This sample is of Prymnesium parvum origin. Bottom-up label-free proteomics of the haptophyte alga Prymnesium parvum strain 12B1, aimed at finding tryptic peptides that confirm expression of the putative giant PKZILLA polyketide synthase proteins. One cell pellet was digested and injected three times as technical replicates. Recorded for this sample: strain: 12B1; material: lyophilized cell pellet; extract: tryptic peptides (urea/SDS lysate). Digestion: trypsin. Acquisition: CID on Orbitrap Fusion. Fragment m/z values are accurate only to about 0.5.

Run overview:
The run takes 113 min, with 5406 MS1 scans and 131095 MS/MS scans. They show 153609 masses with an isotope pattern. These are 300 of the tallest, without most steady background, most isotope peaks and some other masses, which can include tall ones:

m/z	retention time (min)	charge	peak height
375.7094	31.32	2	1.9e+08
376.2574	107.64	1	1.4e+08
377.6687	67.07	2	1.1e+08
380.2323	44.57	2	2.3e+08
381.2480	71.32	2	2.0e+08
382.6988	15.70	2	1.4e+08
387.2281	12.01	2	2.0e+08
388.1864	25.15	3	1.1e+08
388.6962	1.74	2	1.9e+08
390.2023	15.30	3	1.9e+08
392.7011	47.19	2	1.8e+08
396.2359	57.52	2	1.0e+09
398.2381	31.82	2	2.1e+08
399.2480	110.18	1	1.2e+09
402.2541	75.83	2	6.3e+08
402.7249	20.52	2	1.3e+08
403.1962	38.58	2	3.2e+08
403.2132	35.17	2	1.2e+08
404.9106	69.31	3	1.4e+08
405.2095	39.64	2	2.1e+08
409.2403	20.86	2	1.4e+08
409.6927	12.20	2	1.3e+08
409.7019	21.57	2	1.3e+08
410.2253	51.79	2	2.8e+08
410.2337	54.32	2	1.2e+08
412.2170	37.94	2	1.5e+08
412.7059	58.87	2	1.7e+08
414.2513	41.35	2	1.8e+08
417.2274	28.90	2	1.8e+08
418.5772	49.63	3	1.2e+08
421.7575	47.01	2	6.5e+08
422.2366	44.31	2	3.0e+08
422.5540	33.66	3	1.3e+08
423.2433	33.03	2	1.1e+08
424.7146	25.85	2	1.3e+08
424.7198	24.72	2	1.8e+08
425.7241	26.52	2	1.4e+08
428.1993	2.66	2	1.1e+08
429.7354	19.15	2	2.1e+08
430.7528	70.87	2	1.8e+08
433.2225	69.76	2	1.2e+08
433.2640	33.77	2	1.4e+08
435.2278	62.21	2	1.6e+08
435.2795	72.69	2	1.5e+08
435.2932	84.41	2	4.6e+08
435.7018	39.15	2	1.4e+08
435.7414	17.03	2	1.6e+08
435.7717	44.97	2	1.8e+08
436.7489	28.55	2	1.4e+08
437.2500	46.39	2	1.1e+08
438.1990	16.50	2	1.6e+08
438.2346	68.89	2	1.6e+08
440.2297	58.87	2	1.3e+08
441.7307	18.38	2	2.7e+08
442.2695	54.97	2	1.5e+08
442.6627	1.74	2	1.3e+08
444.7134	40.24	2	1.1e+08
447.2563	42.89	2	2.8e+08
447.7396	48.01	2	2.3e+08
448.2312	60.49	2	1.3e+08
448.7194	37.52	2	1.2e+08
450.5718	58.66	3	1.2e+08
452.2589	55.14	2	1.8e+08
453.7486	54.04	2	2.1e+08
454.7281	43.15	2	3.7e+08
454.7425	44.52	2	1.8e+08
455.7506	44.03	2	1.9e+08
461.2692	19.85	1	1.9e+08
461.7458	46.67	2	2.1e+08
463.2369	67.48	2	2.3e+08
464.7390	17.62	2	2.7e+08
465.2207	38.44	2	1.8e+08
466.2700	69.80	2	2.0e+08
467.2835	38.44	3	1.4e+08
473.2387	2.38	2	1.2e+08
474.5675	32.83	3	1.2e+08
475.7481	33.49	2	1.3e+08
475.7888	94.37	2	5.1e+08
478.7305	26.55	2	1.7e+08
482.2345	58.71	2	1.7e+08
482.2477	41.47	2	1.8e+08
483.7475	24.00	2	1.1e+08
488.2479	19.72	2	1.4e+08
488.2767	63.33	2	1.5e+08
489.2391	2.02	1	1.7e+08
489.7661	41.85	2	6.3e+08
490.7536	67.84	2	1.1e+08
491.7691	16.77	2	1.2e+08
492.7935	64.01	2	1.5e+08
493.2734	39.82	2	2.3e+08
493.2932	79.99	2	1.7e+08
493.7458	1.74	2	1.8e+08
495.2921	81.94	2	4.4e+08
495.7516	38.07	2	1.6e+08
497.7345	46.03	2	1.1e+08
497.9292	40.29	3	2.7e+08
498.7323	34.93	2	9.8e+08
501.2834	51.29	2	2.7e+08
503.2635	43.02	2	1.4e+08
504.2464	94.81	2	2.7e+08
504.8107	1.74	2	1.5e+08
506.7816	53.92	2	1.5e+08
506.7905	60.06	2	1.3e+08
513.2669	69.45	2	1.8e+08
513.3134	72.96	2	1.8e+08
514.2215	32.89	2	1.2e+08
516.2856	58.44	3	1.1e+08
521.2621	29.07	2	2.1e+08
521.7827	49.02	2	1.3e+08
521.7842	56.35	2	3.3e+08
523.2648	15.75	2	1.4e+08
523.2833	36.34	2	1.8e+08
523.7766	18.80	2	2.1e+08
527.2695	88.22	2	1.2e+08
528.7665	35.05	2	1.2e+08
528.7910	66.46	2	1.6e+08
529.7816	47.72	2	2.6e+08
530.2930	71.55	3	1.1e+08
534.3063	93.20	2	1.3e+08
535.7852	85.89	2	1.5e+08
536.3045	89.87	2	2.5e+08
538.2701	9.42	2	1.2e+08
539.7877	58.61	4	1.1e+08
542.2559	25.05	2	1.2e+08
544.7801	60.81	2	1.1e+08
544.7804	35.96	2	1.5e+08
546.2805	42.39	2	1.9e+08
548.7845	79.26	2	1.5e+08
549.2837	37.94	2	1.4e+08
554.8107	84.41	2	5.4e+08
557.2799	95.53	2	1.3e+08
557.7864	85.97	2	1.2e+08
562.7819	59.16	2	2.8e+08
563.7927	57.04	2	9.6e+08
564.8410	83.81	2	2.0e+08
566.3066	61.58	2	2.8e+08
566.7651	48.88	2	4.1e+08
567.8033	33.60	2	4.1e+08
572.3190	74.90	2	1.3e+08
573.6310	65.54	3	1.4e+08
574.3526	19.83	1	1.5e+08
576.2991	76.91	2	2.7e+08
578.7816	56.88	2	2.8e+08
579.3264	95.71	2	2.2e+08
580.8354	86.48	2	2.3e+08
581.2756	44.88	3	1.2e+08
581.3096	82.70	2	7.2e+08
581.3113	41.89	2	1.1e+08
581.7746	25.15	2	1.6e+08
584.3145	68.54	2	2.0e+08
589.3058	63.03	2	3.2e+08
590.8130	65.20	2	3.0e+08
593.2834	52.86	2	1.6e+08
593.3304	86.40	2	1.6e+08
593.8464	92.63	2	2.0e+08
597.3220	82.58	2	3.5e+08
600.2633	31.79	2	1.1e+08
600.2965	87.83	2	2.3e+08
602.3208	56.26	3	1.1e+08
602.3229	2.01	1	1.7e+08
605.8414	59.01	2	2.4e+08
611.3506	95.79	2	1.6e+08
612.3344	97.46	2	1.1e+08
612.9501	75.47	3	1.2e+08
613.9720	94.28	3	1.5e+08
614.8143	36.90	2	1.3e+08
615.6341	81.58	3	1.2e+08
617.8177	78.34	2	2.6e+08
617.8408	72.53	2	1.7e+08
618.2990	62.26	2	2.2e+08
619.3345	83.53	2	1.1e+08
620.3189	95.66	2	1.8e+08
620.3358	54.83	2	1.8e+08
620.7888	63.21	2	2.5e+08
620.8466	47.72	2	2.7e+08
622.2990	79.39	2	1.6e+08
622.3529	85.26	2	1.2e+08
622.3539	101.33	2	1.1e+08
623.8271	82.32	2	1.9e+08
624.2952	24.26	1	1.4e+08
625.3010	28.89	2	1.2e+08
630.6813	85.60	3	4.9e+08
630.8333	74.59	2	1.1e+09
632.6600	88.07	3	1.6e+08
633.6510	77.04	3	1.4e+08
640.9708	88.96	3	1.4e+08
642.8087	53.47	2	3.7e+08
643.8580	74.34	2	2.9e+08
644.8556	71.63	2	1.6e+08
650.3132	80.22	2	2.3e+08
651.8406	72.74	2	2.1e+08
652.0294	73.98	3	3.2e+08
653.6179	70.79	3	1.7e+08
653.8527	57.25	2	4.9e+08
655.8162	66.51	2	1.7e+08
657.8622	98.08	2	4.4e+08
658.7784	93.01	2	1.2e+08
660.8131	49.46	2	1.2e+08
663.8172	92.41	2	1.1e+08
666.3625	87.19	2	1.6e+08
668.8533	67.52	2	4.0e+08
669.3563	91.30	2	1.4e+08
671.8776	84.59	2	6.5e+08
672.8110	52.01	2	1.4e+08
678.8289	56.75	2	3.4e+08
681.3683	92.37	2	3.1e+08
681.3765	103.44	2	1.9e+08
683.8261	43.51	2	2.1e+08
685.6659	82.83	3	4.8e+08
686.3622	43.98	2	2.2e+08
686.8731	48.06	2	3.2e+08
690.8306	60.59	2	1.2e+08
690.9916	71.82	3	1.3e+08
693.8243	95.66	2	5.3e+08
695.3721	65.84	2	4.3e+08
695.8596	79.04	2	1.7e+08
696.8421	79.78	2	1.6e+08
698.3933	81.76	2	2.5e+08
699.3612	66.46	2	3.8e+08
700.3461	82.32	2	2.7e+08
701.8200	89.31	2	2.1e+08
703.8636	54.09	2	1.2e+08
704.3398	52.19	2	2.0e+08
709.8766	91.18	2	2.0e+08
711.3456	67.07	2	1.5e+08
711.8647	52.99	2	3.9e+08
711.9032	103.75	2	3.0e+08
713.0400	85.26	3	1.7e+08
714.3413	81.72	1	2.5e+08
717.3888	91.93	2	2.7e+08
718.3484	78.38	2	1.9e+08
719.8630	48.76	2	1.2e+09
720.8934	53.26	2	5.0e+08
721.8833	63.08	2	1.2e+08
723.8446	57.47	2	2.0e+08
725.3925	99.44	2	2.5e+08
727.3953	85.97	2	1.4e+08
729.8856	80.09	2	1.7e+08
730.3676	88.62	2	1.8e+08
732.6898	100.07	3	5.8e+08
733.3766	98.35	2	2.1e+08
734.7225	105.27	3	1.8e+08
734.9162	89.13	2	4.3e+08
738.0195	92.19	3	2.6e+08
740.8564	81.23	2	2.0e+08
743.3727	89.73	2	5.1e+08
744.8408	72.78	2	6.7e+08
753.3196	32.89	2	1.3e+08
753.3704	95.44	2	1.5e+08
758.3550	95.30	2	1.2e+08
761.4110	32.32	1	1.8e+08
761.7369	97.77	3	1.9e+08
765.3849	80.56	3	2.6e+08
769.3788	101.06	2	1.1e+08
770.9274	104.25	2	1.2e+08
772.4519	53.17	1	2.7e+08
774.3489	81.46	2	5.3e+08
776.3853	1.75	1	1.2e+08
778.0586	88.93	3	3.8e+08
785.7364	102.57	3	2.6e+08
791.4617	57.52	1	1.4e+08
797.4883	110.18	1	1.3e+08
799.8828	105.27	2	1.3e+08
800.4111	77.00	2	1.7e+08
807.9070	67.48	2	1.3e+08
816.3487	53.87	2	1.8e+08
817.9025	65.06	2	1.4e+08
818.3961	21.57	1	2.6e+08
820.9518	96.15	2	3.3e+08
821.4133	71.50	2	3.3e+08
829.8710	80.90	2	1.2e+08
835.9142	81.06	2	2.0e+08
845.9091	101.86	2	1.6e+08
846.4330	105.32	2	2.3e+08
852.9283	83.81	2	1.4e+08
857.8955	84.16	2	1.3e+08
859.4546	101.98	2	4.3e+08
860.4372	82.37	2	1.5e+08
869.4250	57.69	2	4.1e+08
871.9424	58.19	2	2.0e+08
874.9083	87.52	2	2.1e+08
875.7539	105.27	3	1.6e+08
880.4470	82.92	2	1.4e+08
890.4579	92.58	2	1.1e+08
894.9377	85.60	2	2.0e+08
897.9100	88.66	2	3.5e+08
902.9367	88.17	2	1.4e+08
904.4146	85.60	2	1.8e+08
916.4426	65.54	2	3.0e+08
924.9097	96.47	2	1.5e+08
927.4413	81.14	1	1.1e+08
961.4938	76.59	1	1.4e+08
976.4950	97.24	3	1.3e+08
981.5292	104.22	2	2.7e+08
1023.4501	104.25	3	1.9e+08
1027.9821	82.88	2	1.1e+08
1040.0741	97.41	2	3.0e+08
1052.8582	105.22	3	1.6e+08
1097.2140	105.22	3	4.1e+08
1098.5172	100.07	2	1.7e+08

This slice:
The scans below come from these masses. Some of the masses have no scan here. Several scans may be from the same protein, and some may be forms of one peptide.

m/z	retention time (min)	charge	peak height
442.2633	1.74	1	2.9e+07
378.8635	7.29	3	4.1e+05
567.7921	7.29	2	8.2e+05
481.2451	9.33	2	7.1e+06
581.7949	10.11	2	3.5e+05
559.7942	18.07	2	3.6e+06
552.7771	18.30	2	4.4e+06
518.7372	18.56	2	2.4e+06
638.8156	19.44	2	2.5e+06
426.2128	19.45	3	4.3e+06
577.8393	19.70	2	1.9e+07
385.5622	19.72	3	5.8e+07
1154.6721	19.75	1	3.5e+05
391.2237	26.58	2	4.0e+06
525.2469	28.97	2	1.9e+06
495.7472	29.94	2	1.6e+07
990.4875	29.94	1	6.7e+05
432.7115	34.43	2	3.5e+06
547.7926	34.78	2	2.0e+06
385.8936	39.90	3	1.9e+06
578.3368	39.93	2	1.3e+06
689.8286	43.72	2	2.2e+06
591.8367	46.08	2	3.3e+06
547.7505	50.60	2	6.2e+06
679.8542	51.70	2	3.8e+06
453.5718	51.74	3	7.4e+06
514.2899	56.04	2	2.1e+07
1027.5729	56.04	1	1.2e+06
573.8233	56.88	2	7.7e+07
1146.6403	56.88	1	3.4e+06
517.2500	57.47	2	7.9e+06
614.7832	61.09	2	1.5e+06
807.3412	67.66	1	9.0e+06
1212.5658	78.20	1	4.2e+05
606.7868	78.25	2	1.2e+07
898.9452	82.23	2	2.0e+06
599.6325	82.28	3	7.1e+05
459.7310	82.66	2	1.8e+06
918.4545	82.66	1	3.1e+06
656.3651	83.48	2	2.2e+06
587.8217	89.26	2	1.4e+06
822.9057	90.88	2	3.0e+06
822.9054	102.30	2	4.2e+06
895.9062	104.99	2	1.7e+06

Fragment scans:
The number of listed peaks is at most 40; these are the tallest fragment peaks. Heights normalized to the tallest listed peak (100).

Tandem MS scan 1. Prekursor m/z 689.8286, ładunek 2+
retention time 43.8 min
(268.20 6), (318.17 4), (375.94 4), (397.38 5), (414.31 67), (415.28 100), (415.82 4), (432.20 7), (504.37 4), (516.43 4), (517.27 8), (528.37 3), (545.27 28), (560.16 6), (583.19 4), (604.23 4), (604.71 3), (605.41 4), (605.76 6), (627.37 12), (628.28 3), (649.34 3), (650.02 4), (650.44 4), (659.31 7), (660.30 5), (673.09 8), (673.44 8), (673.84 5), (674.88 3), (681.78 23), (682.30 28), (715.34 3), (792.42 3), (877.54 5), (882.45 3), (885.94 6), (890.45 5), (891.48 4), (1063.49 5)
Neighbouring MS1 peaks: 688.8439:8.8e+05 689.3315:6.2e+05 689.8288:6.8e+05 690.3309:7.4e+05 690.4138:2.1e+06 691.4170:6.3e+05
Peptide: no reliable match

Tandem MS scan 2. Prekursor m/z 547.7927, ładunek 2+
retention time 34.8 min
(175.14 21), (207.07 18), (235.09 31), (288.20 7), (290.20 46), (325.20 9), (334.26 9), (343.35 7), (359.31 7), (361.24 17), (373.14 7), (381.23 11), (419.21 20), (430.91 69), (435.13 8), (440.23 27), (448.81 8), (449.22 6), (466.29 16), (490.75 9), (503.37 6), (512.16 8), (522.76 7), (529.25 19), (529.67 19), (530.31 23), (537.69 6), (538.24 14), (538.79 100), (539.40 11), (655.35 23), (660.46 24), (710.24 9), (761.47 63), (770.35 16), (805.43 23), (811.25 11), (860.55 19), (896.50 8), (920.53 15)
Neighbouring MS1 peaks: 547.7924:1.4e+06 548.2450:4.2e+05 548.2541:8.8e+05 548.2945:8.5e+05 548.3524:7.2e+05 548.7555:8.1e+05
Peptide: YAVTLKEDR
Confidence: 99%
Not ruled out: none close
Fragment matches: y1 (175.14) | a2 (207.07) | b2 (235.09) | y2 (290.20) | b3 (334.26) | y6++ (381.23) | y3 (419.21) | y7++ (430.91) | b4 (435.13) | y8++ (466.29) | b5-H2O or y4-NH3 (530.31) | precursor-H2O++ (538.79) | y5 (660.46) | y6 (761.47) | b7 (805.43) | y7 (860.55) | b8 (920.53)

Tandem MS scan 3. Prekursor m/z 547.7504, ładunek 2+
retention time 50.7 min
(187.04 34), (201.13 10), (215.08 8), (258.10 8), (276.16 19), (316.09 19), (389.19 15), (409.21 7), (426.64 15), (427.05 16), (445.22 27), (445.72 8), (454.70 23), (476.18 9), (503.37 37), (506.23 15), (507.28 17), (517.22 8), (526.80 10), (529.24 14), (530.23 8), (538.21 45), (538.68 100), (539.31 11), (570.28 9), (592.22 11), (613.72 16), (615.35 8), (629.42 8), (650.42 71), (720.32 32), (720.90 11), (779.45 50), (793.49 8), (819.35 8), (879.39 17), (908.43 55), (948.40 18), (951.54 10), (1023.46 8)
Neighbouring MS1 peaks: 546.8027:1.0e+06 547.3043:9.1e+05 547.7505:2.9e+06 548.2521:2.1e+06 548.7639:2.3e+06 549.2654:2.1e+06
Peptide: ADEEFNIEK
Confidence: 99%
Not ruled out: none close
Fragment matches: b2 (187.04) | y2-H2O (258.10) | y2 (276.16) | b3 (316.09) | y3 (389.19) | b4-H2O (427.05) | b4 (445.22) | y7-H2O++ (445.72) | y7++ (454.70) | y4 (503.37) | precursor-H2O++ (538.68) | b5 (592.22) | y5 (650.42) | y6 (779.45) | b7 (819.35) | y7 (908.43) | b8 (948.40) | y8 (1023.46)

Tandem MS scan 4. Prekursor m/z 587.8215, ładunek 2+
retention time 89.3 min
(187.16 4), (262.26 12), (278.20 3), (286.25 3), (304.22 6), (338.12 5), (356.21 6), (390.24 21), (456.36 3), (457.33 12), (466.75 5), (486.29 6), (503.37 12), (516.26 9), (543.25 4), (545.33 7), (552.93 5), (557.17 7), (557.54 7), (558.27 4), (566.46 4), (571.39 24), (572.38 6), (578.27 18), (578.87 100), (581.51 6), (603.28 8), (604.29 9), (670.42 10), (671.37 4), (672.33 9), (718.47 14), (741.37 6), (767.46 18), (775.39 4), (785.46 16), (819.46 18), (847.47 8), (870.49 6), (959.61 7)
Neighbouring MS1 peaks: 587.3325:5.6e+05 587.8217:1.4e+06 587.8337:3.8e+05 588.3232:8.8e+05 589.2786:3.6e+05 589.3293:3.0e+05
Peptide: (+27.99)-ITLTNTLQSR
Confidence: 90%
Not ruled out: none close
Fragment matches: y2 (262.26) | b3-H2O (338.12) | b3 (356.21) | y3 (390.24) | b4 (457.33) | y8++ (466.75) | y4-NH3 (486.29) | y4 (503.37) | b5 (571.39) | b5 M+1 (572.38) | precursor-H2O++ (578.87) | y5 (604.29) | b6 (672.33) | y6 (718.47) | b7-H2O (767.46) | b7 (785.46) | y7 (819.46)

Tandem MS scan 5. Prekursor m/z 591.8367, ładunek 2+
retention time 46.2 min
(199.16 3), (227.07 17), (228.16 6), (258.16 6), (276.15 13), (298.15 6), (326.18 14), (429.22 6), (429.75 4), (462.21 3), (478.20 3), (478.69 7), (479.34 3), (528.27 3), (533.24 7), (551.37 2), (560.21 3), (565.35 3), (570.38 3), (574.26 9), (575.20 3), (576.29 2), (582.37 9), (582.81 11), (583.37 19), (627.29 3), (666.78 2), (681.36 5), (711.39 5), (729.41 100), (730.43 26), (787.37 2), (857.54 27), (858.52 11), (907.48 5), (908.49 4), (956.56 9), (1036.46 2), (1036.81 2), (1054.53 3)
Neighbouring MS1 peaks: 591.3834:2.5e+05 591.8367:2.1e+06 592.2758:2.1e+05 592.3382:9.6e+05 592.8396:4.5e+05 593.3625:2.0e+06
Peptide: (+27.99)-VVVKPVAGEEK
Confidence: 90%
Not ruled out: none close
Fragment matches: a2 (199.16) | b2 (227.07) | y2 (276.15) | a3 (298.15) | b3 (326.18) | y8++ (429.22) | y4 (462.21) | y9++ (478.69) | y10++ (528.27) | b5 (551.37) | precursor-H2O++ (582.81) | y7-H2O (711.39) | y7 (729.41) | y7 M+1 (730.43) | y8 (857.54) | y8 M+1 (858.52) | b9 (907.48) | b9 M+1 (908.49) | y9 (956.56) | b10 (1036.46)

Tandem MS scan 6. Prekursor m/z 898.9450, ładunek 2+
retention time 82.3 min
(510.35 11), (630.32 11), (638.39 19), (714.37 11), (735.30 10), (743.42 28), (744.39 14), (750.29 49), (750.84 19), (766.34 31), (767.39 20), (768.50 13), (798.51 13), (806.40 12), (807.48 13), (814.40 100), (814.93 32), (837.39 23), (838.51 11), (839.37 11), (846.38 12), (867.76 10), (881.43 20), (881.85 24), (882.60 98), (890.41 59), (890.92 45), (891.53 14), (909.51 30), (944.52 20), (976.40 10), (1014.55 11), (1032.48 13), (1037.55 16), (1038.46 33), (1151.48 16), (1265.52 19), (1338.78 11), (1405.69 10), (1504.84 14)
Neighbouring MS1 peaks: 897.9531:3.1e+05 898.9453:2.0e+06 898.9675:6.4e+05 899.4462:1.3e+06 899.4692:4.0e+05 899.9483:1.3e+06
Peptide: QVYAANLEAAQQTFSR
Confidence: 90%
Not ruled out: none close
Fragment matches: y4 (510.35) | b6-NH3 (630.32) | y5 (638.39) | b7-NH3 (743.42) | b7-NH3 M+1 (744.39) | y6 (766.34) | y6 M+1 (767.39) | y7 (837.39) | y7 M+1 (838.51) | precursor-NH3++ (890.92) | b10-NH3 (1014.55) | y9 (1037.55)

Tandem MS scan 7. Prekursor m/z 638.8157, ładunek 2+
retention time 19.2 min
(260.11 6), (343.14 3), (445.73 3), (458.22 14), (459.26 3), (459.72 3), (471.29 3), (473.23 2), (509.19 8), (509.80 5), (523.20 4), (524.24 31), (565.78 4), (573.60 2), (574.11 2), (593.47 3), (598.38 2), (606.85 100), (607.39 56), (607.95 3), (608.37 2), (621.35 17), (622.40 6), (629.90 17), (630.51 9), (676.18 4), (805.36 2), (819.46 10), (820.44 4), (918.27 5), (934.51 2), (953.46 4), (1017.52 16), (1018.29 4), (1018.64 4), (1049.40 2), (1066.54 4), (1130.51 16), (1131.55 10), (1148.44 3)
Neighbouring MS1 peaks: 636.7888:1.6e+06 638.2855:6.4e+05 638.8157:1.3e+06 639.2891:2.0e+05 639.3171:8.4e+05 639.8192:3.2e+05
Peptide: ARDDAM(+15.99)QNVLK
Confidence: 99%
Not ruled out: none close
Fragment matches: y2 (260.11) | b3 (343.14) | b4 (458.22) | b4 M+1 (459.26) | y4 (473.23) | b9++ (509.19) | precursor-H2O++ (629.90) | b6 (676.18) | y7 (819.46) | y7 M+1 (820.44) | b8 (918.27) | y8 (934.51) | b9 (1017.52) | y9 (1049.40) | b10 (1130.51) | b10 M+1 (1131.55)

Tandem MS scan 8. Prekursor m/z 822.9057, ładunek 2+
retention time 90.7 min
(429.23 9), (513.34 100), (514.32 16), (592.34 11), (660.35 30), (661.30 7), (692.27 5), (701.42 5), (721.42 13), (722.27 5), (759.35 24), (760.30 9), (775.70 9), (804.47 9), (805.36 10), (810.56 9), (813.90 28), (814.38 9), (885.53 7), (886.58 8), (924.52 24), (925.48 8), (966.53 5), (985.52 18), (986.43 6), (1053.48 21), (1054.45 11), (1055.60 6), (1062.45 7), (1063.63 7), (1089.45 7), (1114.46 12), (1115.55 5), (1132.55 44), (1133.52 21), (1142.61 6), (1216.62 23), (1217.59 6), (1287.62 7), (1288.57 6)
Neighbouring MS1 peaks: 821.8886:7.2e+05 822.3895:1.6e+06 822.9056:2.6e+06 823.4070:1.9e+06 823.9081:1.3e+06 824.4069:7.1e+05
Peptide: LMLAYETYM(+15.99)PQLR
Confidence: 99%
Not ruled out: none close
Fragment matches: b4 (429.23) | y4 (513.34) | y4 M+1 (514.32) | b5 (592.34) | y5 (660.35) | y5 M+1 (661.30) | b6 (721.42) | b6 M+1 (722.27) | b7-H2O (804.47) | precursor-H2O++ (813.90) | y7 (924.52) | y7 M+1 (925.48) | b8 (985.52) | b8 M+1 (986.43) | y8 (1053.48) | y8 M+1 (1054.45) | b9-H2O (1114.46) | b9 (1132.55) | b9 M+1 (1133.52) | y9 (1216.62) | y9 M+1 (1217.59) | y10 (1287.62) | y10 M+1 (1288.57)

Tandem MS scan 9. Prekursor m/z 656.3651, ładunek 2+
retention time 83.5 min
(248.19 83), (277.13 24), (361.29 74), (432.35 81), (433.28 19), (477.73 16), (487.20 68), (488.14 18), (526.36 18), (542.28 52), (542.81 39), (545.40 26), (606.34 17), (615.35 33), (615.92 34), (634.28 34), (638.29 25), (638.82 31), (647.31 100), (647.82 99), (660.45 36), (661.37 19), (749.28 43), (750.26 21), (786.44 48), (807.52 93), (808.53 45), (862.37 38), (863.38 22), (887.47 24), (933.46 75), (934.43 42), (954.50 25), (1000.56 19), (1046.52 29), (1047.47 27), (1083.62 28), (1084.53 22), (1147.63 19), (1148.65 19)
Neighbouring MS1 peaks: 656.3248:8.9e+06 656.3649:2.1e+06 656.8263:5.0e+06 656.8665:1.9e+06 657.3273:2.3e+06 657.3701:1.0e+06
Peptide: VLVLTPTSYYR
Confidence: 75%
Not ruled out: none close
Fragment matches: b5 (526.36) | precursor-H2O++ (647.31) | y6 (786.44) | y7 (887.47) | y8 (1000.56)

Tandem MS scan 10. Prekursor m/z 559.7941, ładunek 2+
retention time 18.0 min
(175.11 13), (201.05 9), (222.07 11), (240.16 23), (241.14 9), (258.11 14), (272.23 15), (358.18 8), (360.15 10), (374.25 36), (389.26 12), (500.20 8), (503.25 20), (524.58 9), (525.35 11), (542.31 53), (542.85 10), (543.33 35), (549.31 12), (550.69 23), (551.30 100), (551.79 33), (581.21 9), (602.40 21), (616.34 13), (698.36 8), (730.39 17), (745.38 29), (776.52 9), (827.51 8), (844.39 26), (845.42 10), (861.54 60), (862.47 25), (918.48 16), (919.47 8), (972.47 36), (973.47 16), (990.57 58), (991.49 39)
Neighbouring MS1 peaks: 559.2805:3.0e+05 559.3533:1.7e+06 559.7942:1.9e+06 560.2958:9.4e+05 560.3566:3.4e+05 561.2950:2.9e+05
Peptide: KEMQVEVQK
Confidence: 99%
Not ruled out: none close
Fragment matches: b2-H2O (240.16) | b2 (258.11) | y3 (374.25) | b3 (389.26) | b4-NH3 (500.20) | y4 (503.25) | precursor-H2O++ (550.69) | y5 (602.40) | b5 (616.34) | y6 (730.39) | b6 (745.38) | b7-NH3 (827.51) | b7 (844.39) | b7 M+1 (845.42) | y7 (861.54) | y7 M+1 (862.47) | b8 (972.47) | y8 (990.57) | y8 M+1 (991.49)

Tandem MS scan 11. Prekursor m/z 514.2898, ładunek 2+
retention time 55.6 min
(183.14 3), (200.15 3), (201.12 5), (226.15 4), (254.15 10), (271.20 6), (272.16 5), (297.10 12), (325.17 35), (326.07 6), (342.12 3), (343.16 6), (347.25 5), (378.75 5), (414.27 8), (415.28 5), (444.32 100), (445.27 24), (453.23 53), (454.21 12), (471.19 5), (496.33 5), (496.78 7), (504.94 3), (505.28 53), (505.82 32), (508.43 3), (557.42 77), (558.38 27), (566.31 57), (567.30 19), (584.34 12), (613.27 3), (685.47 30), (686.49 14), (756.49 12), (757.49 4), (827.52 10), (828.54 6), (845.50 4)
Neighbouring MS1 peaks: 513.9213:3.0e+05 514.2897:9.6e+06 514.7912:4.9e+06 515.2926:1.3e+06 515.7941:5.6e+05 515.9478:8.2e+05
Peptide: EAAAQLPSLK
Confidence: 99%
Not ruled out: none close
Fragment matches: b2-H2O (183.14) | b2 (201.12) | b3-H2O (254.15) | b3 (272.16) | b4-H2O (325.17) | b4 (343.16) | y3 (347.25) | y7++ (378.75) | y8++ (414.27) | y4 (444.32) | y4 M+1 (445.27) | b5-H2O (453.23) | b5 (471.19) | precursor-H2O++ (505.28) | y5 (557.42) | y5 M+1 (558.38) | b6-H2O (566.31) | b6 (584.34) | y6 (685.47) | y6 M+1 (686.49) | y7 (756.49) | y7 M+1 (757.49) | y8 (827.52) | y8 M+1 (828.54)

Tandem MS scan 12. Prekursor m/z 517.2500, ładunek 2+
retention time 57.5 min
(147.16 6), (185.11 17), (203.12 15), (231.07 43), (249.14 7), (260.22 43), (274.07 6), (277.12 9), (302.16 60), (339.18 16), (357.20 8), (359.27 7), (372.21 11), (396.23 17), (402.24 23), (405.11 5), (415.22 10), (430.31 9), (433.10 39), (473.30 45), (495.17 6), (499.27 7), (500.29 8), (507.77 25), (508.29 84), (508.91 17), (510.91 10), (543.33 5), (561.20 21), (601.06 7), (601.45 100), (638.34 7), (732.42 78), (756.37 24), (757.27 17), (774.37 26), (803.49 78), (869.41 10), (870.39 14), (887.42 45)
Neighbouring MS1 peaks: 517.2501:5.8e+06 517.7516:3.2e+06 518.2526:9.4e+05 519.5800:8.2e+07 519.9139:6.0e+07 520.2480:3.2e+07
Compared with scan 7, this peptide measures about 243.13 Da lighter. Shared peaks include scan 7's y2 and y4. Moved by the same mass: that scan's b6 to 433.10 (b4 here), b9 to 774.37 (b7 here), b10 to 887.42 (b8 here).
Peptide: DDAMQNVLK
Confidence: 99%
Not ruled out: none close
Fragment matches: y1 (147.16) | a2 (203.12) | b2 (231.07) | y2 (260.22) | a3 (274.07) | b3 (302.16) | y3 (359.27) | y7++ (402.24) | a4 (405.11) | b4-H2O (415.22) | b4 (433.10) | y4 (473.30) | precursor-H2O++ (508.29) | b5-H2O (543.33) | b5 (561.20) | y5 (601.45) | y6 (732.42) | b7-H2O (756.37) | b7 (774.37) | y7 (803.49) | b8-H2O (869.41) | b8-NH3 (870.39) | b8 (887.42)

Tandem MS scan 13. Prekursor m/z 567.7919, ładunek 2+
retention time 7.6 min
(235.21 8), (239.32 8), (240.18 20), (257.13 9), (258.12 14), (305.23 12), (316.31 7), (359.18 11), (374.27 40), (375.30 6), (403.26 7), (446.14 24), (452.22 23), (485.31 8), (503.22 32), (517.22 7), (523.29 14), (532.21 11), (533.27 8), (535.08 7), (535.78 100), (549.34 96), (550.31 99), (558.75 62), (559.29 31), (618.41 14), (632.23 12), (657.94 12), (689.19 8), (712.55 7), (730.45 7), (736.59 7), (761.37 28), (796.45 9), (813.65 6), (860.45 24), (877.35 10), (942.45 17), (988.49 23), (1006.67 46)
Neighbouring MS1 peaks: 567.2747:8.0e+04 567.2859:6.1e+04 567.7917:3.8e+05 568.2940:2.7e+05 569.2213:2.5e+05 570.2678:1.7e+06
Against scan 10, the neutral mass is about 16.00 Da heavier. Recurring here: that scan's b2, y3, y4 and y6. Shifted by that mass: scan 10's b5 to 632.23, b6 to 761.37, b7 to 860.45, b8 to 988.49, y7 to 877.35.
Peptide: KEM(+15.99)QVEVQK
Confidence: 99%
Not ruled out: none close
Fragment matches: b2-H2O (240.18) | y2-H2O (257.13) | b2 (258.12) | y3 (374.27) | y3 M+1 (375.30) | y4-H2O (485.31) | y4 (503.22) | b4 (533.27) | precursor-H2O++ (558.75) | b5 (632.23) | y6-H2O (712.55) | y6 (730.45) | b6 (761.37) | b7 (860.45) | y7 (877.35) | b8 (988.49) | y8 (1006.67)

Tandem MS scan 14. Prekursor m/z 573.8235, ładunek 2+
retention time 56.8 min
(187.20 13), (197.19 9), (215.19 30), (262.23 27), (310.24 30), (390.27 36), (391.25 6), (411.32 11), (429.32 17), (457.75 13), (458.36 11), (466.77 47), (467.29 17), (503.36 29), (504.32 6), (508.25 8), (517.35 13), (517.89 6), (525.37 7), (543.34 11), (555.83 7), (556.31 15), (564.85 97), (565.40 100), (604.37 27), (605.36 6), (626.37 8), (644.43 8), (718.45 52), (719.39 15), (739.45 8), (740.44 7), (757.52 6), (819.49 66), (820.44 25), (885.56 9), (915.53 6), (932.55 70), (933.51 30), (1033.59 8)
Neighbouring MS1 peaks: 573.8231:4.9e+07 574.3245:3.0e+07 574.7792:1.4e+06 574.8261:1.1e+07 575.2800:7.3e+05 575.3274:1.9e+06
Compared with scan 4, this peptide measures about 28.00 Da lighter. Recurring here: that scan's y2, y3, y4, y5, y6, y7 and y8++. Shifted by that mass: scan 4's b4 to 429.32, b5 to 543.34, b6 to 644.43, b7 to 757.52.
Peptide: ITLTNTLQSR
Confidence: 99%
Not ruled out: none close
Fragment matches: a2 (187.20) | b2-H2O (197.19) | b2 (215.19) | y2 (262.23) | b3-H2O (310.24) | y3 (390.27) | y3 M+1 (391.25) | b4-H2O (411.32) | b4 (429.32) | y8++ (466.77) | y4 (503.36) | y4 M+1 (504.32) | y9-H2O++ (508.25) | y9++ (517.35) | b5-H2O (525.37) | b5 (543.34) | precursor-H2O++ (564.85) | y5 (604.37) | y5 M+1 (605.36) | b6-H2O (626.37) | b6 (644.43) | y6 (718.45) | y6 M+1 (719.39) | b7-H2O (739.45) | b7 (757.52) | y7 (819.49) | y7 M+1 (820.44) | b8 (885.56) | y8-NH3 (915.53) | y8 (932.55) | y8 M+1 (933.51) | y9 (1033.59)

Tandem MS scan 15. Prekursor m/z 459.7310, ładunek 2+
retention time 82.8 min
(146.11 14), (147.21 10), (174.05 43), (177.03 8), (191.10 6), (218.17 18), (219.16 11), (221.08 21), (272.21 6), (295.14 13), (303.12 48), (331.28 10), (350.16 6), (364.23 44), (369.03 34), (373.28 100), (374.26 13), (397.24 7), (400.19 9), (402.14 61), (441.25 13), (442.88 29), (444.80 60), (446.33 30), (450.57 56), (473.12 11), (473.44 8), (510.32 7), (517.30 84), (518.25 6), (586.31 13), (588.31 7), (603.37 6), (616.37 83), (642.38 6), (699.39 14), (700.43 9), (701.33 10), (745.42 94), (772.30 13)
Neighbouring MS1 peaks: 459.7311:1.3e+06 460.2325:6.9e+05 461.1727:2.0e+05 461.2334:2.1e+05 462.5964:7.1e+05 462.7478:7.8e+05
Peptide: (+42.01)-MEVADIAK
Confidence: 99%
Not ruled out: none close
Fragment matches: a1 (146.11) | b1 (174.05) | y2 (218.17) | b2 (303.12) | y3 (331.28) | y7++ (373.28) | b3 (402.14) | y4 (446.33) | precursor-H2O++ (450.57) | b4 (473.12) | y5 (517.30) | y5 M+1 (518.25) | b5 (588.31) | y6 (616.37) | b6 (701.33) | y7 (745.42) | b7 (772.30)

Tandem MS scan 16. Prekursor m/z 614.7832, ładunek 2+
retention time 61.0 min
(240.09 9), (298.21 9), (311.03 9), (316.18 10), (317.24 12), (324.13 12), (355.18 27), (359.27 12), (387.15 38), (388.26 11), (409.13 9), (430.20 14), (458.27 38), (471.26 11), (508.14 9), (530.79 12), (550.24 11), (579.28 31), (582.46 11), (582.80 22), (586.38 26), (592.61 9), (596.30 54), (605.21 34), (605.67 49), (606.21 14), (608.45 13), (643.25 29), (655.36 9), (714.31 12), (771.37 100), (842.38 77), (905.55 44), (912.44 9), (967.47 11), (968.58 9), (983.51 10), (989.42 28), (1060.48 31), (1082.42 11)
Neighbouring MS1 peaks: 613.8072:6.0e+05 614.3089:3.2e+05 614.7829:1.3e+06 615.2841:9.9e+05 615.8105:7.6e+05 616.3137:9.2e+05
Peptide: APAFAGASFM(+15.99)DK
Confidence: 99%
Not ruled out: none close
Fragment matches: b3 (240.09) | a4 (359.27) | b4 (387.15) | b4 M+1 (388.26) | y3 (409.13) | a5 (430.20) | b5 (458.27) | y10++ (530.79) | y11++ (579.28) | b7 (586.38) | precursor-H2O++ (605.67) | y5 (643.25) | b8-H2O (655.36) | y6 (714.31) | y7 (771.37) | y8 (842.38) | b10 (967.47) | y9 (989.42) | y10 (1060.48) | b11 (1082.42)

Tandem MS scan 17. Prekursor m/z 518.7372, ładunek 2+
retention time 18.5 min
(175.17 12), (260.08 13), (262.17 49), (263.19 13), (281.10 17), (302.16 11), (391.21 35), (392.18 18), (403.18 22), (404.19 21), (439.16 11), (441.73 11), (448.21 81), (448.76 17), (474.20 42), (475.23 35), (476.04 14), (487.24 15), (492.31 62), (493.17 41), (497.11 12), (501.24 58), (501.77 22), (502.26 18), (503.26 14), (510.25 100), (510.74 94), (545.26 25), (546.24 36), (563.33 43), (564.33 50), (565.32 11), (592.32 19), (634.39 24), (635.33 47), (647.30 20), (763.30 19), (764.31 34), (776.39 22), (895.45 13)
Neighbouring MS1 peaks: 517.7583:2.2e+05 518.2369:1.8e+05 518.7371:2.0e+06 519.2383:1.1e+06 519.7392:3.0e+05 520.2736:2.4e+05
Peptide: AAMEAATESR
Confidence: 99%
Not ruled out: none close
Fragment matches: y1 (175.17) | y2 (262.17) | y3 (391.21) | b4 (403.18) | b5 (474.20) | y4 (492.31) | b6 (545.26) | y5 (563.33) | y6 (634.39) | y7 (763.30)

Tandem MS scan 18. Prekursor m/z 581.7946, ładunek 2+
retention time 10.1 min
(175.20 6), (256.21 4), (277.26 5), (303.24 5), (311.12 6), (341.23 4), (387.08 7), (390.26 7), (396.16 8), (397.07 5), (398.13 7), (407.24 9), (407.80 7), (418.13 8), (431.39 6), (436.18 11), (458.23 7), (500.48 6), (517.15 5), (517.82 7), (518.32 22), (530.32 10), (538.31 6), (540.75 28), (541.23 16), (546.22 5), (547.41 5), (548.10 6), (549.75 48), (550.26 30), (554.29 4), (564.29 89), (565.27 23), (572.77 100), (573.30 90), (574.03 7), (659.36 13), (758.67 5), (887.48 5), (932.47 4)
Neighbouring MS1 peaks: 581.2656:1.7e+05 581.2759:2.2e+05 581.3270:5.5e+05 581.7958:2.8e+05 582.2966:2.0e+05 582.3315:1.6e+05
Peptide: EM(+15.99)QVEVQKR
Confidence: 99%
Not ruled out: none close
Fragment matches: y1 (175.20) | b2 (277.26) | y2 (303.24) | b3-H2O (387.08) | y3 (431.39) | y4 (530.32) | precursor-H2O++ (572.77) | y5 (659.36)

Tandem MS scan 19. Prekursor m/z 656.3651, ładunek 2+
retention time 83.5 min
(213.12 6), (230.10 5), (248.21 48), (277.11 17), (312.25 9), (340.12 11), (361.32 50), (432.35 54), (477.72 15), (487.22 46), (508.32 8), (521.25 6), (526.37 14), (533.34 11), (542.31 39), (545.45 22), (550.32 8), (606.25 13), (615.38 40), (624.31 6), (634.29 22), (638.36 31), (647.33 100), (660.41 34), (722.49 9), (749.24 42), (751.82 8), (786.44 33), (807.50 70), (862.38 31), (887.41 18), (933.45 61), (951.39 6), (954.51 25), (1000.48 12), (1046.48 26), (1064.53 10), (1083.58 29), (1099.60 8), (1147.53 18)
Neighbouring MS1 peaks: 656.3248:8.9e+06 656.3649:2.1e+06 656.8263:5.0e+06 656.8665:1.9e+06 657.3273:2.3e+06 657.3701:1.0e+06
Peptide: VLVLTPTSYYR
Confidence: 85%
Not ruled out: none close
Fragment matches: b2 (213.12) | b3 (312.25) | b5-H2O (508.32) | b5 (526.37) | y9++ (550.32) | precursor-H2O++ (647.33) | y6 (786.44) | y7 (887.41) | y8 (1000.48) | y9 (1099.60)

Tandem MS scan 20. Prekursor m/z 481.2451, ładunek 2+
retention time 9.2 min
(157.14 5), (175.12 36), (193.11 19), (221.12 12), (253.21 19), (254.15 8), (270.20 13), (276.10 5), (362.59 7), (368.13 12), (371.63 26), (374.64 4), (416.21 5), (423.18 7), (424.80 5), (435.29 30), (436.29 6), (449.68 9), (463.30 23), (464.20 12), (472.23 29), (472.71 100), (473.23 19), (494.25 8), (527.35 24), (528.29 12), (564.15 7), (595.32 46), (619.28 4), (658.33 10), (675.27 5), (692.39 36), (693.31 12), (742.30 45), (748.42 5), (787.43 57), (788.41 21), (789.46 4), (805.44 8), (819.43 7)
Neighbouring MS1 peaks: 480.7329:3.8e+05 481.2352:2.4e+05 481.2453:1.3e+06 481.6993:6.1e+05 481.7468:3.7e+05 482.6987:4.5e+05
Peptide: IRQEMER
Confidence: 99%
Not ruled out: none close
Fragment matches: y1-H2O (157.14) | y1 (175.12) | b2-NH3 (253.21) | b2 (270.20) | y6++ (424.80) | y3 (435.29) | y3 M+1 (436.29) | precursor-H2O++ (472.71) | b4 (527.35) | y4 (564.15) | b5 (658.33) | y5-NH3 (675.27) | y5 (692.39) | y5 M+1 (693.31) | b6 (787.43) | b6 M+1 (788.41)

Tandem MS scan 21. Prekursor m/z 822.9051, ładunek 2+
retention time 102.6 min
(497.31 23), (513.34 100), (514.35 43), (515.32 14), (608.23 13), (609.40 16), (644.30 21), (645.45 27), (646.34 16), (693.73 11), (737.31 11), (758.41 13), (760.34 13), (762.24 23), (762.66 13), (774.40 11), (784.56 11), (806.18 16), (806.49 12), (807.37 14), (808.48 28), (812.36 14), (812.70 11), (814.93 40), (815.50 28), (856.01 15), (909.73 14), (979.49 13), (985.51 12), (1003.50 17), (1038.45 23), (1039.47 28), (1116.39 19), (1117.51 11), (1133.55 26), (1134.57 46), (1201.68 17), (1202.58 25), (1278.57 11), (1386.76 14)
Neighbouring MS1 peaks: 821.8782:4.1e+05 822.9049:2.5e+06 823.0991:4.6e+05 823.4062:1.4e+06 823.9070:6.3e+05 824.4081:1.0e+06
Peptide: LM(+15.99)LAYETYMPQLR
Confidence: 90%
Not ruled out: none close
Fragment matches: y4 (513.34) | y4 M+1 (514.35) | b5 (608.23) | y5 (644.30) | b6 (737.31)

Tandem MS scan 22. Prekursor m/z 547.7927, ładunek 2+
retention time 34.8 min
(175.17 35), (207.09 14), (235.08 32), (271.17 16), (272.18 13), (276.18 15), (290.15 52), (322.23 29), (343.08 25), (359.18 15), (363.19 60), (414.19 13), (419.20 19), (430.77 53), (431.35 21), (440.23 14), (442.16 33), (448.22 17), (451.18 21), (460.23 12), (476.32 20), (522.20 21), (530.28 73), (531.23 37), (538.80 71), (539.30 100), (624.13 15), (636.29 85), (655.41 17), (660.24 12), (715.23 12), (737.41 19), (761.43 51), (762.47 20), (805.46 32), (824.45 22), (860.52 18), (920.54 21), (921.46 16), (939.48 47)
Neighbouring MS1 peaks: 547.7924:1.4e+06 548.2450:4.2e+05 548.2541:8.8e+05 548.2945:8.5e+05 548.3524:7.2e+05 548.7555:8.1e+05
Same precursor as scan 2 and at about the same time. Recurring here: that scan's b8, y1, y2, y3, y5, y6, y7 and y7++.
Peptide: YAVTLKEDR
Confidence: 99%
Not ruled out: none close
Fragment matches: y1 (175.17) | a2 (207.09) | b2 (235.08) | y2 (290.15) | y3 (419.20) | y7++ (430.77) | b5-H2O or y4-NH3 (530.28) | precursor-H2O++ (538.80) | y5 (660.24) | y6 (761.43) | y6 M+1 (762.47) | b7 (805.46) | y7 (860.52) | b8 (920.54) | b8 M+1 (921.46)

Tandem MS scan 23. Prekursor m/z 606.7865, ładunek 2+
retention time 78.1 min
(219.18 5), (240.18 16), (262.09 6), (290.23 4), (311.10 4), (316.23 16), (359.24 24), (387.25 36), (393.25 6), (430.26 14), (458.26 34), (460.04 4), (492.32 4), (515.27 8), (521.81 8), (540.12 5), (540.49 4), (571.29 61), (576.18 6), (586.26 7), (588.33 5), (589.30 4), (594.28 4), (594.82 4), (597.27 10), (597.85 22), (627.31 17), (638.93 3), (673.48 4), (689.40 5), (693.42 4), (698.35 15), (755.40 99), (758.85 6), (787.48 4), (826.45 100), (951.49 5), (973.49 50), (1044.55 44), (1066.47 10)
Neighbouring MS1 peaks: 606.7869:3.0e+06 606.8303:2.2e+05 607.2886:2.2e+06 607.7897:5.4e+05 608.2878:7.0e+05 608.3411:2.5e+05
Against scan 16, the neutral mass is about 15.99 Da lighter. Recurring here: that scan's b3, b4, b5 and b7. Shifted by that mass: that scan's b10 to 951.49, b11 to 1066.47, y3 to 393.25, y5 to 627.31, y6 to 698.35.
Peptide: APAFAGASFMDK
Confidence: 99%
Not ruled out: none close
Fragment matches: b3 (240.18) | y2 (262.09) | a4 (359.24) | b4 (387.25) | y3 (393.25) | a5 (430.26) | b5 (458.26) | b6 (515.27) | y4 (540.49) | y11++ (571.29) | b7 (586.26) | precursor-H2O++ (597.85) | y5 (627.31) | b8 (673.48) | y6 (698.35) | y7 (755.40) | y8 (826.45) | b10 (951.49) | y9 (973.49) | y10 (1044.55) | b11 (1066.47)

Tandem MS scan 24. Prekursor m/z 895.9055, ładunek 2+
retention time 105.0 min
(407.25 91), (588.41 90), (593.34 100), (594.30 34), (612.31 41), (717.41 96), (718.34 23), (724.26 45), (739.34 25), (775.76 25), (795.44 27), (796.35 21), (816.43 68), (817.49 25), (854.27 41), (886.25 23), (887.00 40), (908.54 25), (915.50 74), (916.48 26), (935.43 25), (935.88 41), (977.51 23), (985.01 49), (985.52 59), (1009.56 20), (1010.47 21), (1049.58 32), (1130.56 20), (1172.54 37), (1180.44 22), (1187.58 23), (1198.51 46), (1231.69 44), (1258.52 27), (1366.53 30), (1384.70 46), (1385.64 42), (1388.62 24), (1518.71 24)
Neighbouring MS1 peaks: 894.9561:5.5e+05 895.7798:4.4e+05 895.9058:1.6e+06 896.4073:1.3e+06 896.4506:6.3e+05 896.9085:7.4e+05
Peptide: LC(+57.02)ESEYTLAMWPYK
Confidence: 99%
Not ruled out: none close
Fragment matches: y3 (407.25) | y4 (593.34) | y4 M+1 (594.30) | y5 (724.26) | y6 (795.44) | precursor-H2O++ (887.00) | y7 (908.54) | y8 (1009.56) | y9 (1172.54) | b10-H2O (1180.44) | b10 (1198.51) | b11-H2O (1366.53) | b11 (1384.70) | b11 M+1 (1385.64) | y11 (1388.62)

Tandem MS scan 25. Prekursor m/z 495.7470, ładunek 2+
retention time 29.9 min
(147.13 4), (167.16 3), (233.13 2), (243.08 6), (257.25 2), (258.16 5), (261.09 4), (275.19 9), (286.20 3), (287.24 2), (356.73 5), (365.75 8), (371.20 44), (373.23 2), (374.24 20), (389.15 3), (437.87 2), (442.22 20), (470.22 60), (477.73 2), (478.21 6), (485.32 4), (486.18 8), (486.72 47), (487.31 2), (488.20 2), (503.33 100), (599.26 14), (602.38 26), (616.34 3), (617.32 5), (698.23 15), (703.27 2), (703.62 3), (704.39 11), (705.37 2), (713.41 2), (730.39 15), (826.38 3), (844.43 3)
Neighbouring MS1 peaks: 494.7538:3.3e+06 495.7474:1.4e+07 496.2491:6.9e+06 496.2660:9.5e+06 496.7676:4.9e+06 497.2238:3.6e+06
Against scan 10, the neutral mass is about 128.09 Da lighter. Recurring here: that scan's y3, y4, y5 and y6. Moved by the same mass: that scan's b3 to 261.09 (b2 here), b5 to 488.20 (b4 here), b6 to 617.32 (b5 here).
Peptide: EMQVEVQK
Confidence: 99%
Not ruled out: none close
Fragment matches: y1 (147.13) | a2 (233.13) | b2-H2O (243.08) | y2-H2O (257.25) | y2-NH3 (258.16) | b2 (261.09) | y2 (275.19) | y6-H2O++ (356.73) | y6++ (365.75) | b3-H2O (371.20) | y3 (374.24) | b3 (389.15) | b4-H2O (470.22) | y4-H2O (485.32) | y4-NH3 (486.18) | precursor-H2O++ (486.72) | b4 (488.20) | y4 (503.33) | b5-H2O (599.26) | y5 (602.38) | b5 (617.32) | b6-H2O (698.23) | y6-NH3 (713.41) | y6 (730.39) | b7-H2O (826.38)

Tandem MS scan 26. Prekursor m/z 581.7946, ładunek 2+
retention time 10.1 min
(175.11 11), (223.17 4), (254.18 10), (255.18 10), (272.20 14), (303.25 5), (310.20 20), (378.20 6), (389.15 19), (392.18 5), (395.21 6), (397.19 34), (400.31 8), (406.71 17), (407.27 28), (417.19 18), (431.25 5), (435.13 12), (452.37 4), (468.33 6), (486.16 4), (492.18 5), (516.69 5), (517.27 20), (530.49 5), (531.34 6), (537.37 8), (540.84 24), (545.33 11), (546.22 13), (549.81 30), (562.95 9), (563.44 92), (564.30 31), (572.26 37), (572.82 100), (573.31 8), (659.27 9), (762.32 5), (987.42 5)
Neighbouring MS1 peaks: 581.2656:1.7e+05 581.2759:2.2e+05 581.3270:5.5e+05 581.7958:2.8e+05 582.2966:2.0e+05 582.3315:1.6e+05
The same precursor as scan 18 and at about the same time. Shared peaks include that scan's y1, y2, y3, y4 and y5.
Peptide: EM(+15.99)QVEVQKR
Confidence: 99%
Not ruled out: none close
Fragment matches: y1 (175.11) | y2 (303.25) | y3 (431.25) | b4-H2O (486.16) | y8++ (517.27) | y4 (530.49) | precursor-H2O++ (572.82) | y5 (659.27)

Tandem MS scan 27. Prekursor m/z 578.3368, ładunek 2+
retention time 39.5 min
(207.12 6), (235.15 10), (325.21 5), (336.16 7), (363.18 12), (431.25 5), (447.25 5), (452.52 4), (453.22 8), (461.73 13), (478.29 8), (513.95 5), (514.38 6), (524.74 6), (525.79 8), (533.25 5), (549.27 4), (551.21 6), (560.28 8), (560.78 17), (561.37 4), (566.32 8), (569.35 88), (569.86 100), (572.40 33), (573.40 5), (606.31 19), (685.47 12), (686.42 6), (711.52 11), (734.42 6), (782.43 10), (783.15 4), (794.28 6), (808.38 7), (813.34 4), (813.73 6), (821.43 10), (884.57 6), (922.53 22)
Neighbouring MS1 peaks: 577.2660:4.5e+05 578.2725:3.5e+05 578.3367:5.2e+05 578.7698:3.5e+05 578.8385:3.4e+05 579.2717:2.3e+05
Relative to scan 11, this peptide measures about 128.09 Da heavier. Shifted by that mass, divided by the ion's charge: scan 11's y4 to 572.40 (y5 here), y5 to 685.47 (y6 here), y7 to 884.57 (y8 here), y8++ to 478.29 (y9++ here).
Peptide: EAAAQLPSLKK
Confidence: 95%
Not ruled out: none close
Fragment matches: b4-H2O (325.21) | b5-H2O (453.22) | y9++ (478.29) | y10++ (513.95) | b6-H2O (566.32) | precursor-H2O++ (569.35) | y5 (572.40) | y5 M+1 (573.40) | y6 (685.47) | y6 M+1 (686.42) | y8 (884.57)

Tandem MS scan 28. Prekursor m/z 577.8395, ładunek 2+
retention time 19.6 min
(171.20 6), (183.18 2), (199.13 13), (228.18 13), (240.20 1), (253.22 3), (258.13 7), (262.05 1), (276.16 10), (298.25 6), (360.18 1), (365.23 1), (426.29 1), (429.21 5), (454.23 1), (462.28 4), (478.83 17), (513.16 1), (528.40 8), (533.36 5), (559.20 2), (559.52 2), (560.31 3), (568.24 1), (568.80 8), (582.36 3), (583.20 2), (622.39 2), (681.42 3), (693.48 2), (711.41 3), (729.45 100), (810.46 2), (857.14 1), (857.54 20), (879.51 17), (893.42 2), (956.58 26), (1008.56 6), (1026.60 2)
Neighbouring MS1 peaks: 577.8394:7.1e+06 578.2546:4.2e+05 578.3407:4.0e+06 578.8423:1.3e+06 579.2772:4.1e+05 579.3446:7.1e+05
Relative to scan 5, the neutral mass is about 27.99 Da lighter. The peaks in common include scan 5's y2, y4, y7, y8, y8++, y9, y9++ and y10++. Shifted by that mass: scan 5's b2 to 199.13, b3 to 298.25, b9 to 879.51, b10 to 1008.56.
Peptide: VVVKPVAGEEK
Confidence: 99%
Not ruled out: none close
Fragment matches: a2 (171.20) | b2 (199.13) | y2 (276.16) | b3 (298.25) | y8++ (429.21) | y4 (462.28) | y9++ (478.83) | y10++ (528.40) | y5 (533.36) | precursor-H2O++ (568.80) | b7 (693.48) | y7-H2O (711.41) | y7 (729.45) | y8 (857.54) | b9 (879.51) | y9 (956.58) | b10 (1008.56)

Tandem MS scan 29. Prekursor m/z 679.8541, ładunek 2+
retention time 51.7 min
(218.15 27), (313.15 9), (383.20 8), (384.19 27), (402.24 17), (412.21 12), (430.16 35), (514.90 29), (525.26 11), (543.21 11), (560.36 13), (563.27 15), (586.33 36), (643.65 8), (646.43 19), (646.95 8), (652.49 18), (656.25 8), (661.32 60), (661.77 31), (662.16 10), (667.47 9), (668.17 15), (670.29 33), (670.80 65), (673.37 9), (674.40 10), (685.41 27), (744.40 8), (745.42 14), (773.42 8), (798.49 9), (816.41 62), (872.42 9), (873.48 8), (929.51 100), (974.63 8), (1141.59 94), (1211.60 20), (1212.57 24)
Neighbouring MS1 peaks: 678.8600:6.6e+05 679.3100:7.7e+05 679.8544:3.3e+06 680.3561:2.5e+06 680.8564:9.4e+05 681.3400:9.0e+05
Peptide: GGTDVLMVRPDAK
Confidence: 99%
Not ruled out: none close
Fragment matches: y2 (218.15) | b4-H2O (313.15) | a5 (402.24) | b5-H2O or y4-H2O (412.21) | b5 or y4 (430.16) | y9++ (514.90) | b6-H2O (525.26) | b6 (543.21) | y5 (586.33) | b7-H2O (656.25) | y6-H2O (667.47) | precursor-H2O++ (670.80) | b7 (674.40) | y6 (685.41) | a8 (745.42) | b8 (773.42) | y7-H2O (798.49) | y7 (816.41) | y8 (929.51) | b11 (1141.59) | b12 (1212.57)

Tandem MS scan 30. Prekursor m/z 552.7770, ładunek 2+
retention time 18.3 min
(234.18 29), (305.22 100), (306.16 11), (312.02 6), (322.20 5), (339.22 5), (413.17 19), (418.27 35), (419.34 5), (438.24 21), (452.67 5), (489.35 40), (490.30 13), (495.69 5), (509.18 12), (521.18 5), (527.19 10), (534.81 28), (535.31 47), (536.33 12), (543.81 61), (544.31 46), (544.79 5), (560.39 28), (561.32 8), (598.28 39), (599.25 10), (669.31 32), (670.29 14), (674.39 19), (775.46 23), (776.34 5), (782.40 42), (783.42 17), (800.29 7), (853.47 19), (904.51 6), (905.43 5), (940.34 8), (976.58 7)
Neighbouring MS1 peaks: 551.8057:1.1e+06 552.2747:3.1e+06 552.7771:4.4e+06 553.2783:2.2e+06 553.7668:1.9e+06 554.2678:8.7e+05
Peptide: EAETNAAIASK
Confidence: 99%
Not ruled out: none close
Fragment matches: y2 (234.18) | y3 (305.22) | b3-H2O (312.02) | b4-H2O (413.17) | y4 (418.27) | y4 M+1 (419.34) | y9++ (452.67) | y5 (489.35) | y5 M+1 (490.30) | b5-H2O (527.19) | precursor-H2O++ (543.81) | y6 (560.39) | y6 M+1 (561.32) | b6-H2O (598.28) | b7-H2O (669.31) | y7 (674.39) | y8 (775.46) | y8 M+1 (776.34) | b8-H2O (782.40) | b8 (800.29) | b9-H2O (853.47) | y9 (904.51) | b10-H2O (940.34)

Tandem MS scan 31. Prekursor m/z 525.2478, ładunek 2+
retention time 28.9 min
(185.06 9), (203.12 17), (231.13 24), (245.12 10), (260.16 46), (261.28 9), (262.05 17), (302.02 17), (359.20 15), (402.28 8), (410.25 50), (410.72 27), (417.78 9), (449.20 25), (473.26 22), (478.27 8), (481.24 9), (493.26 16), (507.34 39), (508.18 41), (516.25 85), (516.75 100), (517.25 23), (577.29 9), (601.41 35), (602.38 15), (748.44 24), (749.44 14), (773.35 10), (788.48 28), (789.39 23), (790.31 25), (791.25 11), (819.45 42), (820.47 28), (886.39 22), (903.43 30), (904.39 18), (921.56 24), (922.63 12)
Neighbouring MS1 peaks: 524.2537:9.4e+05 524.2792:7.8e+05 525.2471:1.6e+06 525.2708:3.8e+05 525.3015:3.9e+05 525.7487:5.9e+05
Relative to scan 12, the neutral mass is about 16.00 Da heavier. Shared peaks include scan 12's b2, b3, y2, y3, y4 and y5. Shifted by that mass: scan 12's b4 to 449.20, b5 to 577.29, b7 to 790.31, b8 to 903.43, y6 to 748.44.
Peptide: DDAM(+15.99)QNVLK
Confidence: 99%
Not ruled out: none close
Fragment matches: a2 (203.12) | b2 (231.13) | y2 (260.16) | b3 (302.02) | y3 (359.20) | y7++ (410.25) | b4 (449.20) | y4 (473.26) | precursor-H2O++ (516.25) | b5 (577.29) | y5 (601.41) | y5 M+1 (602.38) | y6 (748.44) | y6 M+1 (749.44) | b7-NH3 (773.35) | b7 (790.31) | b7 M+1 (791.25) | y7 (819.45) | y7 M+1 (820.47) | b8-NH3 (886.39) | b8 (903.43) | b8 M+1 (904.39)

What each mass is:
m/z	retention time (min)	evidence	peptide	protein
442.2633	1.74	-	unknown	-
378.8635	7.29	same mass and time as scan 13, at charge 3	KEM(+15.99)QVEVQK	V-type proton ATPase subunit E (A0AB34K799)
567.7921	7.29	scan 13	KEM(+15.99)QVEVQK	V-type proton ATPase subunit E (A0AB34K799)
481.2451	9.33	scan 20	IRQEMER	V-type proton ATPase subunit E (A0AB34K799)
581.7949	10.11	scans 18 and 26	EM(+15.99)QVEVQKR	V-type proton ATPase subunit E (A0AB34K799)
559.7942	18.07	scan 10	KEMQVEVQK	V-type proton ATPase subunit E (A0AB34K799)
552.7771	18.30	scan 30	EAETNAAIASK	J domain-containing protein (A0AB34IPQ1)
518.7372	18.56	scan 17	AAMEAATESR	Inositol phosphatase domain-containing protein (A0AB34IIJ2)
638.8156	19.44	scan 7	ARDDAM(+15.99)QNVLK	V-type proton ATPase subunit E (A0AB34K799)
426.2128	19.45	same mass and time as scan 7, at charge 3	ARDDAM(+15.99)QNVLK	V-type proton ATPase subunit E (A0AB34K799)
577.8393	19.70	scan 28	VVVKPVAGEEK	V-type proton ATPase subunit E (A0AB34K799)
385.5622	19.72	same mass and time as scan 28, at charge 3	VVVKPVAGEEK	V-type proton ATPase subunit E (A0AB34K799)
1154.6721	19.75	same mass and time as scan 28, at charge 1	VVVKPVAGEEK	V-type proton ATPase subunit E (A0AB34K799)
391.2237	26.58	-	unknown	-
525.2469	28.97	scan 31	DDAM(+15.99)QNVLK	V-type proton ATPase subunit E (A0AB34K799)
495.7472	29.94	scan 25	EMQVEVQK	V-type proton ATPase subunit E (A0AB34K799)
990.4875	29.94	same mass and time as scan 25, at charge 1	EMQVEVQK	V-type proton ATPase subunit E (A0AB34K799)
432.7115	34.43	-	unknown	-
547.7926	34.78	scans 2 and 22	YAVTLKEDR	glucose-6-phosphate 1-epimerase (A0AB34K1R4)
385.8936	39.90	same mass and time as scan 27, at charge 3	EAAAQLPSLKK	V-type proton ATPase subunit E (A0AB34K799)
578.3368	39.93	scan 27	EAAAQLPSLKK	V-type proton ATPase subunit E (A0AB34K799)
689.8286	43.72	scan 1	unknown	-
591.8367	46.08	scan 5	(+27.99)-VVVKPVAGEEK	V-type proton ATPase subunit E (A0AB34K799)
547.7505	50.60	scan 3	ADEEFNIEK	V-type proton ATPase subunit E (A0AB34K799)
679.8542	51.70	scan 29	GGTDVLMVRPDAK	glucose-6-phosphate 1-epimerase (A0AB34K1R4)
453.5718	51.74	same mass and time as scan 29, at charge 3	GGTDVLMVRPDAK	glucose-6-phosphate 1-epimerase (A0AB34K1R4)
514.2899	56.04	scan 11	EAAAQLPSLK	V-type proton ATPase subunit E (A0AB34K799)
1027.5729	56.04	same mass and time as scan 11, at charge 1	EAAAQLPSLK	V-type proton ATPase subunit E (A0AB34K799)
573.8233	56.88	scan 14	ITLTNTLQSR	V-type proton ATPase subunit E (A0AB34K799)
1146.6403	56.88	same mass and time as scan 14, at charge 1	ITLTNTLQSR	V-type proton ATPase subunit E (A0AB34K799)
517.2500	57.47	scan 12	DDAMQNVLK	V-type proton ATPase subunit E (A0AB34K799)
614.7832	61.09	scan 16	APAFAGASFM(+15.99)DK	glucose-6-phosphate 1-epimerase (A0AB34K1R4)
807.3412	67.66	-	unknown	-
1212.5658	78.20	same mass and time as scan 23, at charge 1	APAFAGASFMDK	glucose-6-phosphate 1-epimerase (A0AB34K1R4)
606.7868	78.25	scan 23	APAFAGASFMDK	glucose-6-phosphate 1-epimerase (A0AB34K1R4)
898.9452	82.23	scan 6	QVYAANLEAAQQTFSR	J domain-containing protein (A0AB34IPQ1)
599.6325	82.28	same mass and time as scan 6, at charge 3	QVYAANLEAAQQTFSR	J domain-containing protein (A0AB34IPQ1)
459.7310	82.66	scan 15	(+42.01)-MEVADIAK	GBF-interacting protein 1 N-terminal domain-containing protein (A0AB34IE86)
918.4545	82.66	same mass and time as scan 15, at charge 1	(+42.01)-MEVADIAK	GBF-interacting protein 1 N-terminal domain-containing protein (A0AB34IE86)
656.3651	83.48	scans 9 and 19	VLVLTPTSYYR	Inositol phosphatase domain-containing protein (A0AB34IIJ2)
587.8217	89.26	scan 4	(+27.99)-ITLTNTLQSR	V-type proton ATPase subunit E (A0AB34K799)
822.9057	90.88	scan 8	LMLAYETYM(+15.99)PQLR	V-type proton ATPase subunit E (A0AB34K799)
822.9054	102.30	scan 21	LM(+15.99)LAYETYMPQLR	V-type proton ATPase subunit E (A0AB34K799)
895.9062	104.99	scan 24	LC(+57.02)ESEYTLAMWPYK	glucose-6-phosphate 1-epimerase (A0AB34K1R4)

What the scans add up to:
- Scans 2, 16, 22, 23, 24 and 29: 4 peptides of glucose-6-phosphate 1-epimerase (AB1Y20_009316, A0AB34K1R4). These scans cover residues 76-88, 136-149, 154-162 and 199-210 of its 308 residues.
- Scans 3, 4, 5, 7, 8, 10, 11, 12, 13, 14, 18, 20, 21, 25, 26, 27, 28 and 31: 12 peptides of V-type proton ATPase subunit E (AB1Y20_000141, A0AB34K799). These scans cover residues 32-40, 51-67, 84-105, 129-139 and 193-215 of its 220 residues.
- Scans 6 and 30: 2 peptides of J domain-containing protein (AB1Y20_012132, A0AB34IPQ1). These scans cover residues 168-183 and 502-512 of its 627 residues.
- Scans 17 and 19: 2 peptides of Inositol phosphatase domain-containing protein (AB1Y20_013382, A0AB34IIJ2). These scans cover residues 149-159 and 375-384 of its 659 residues. Scan 9 may belong here too.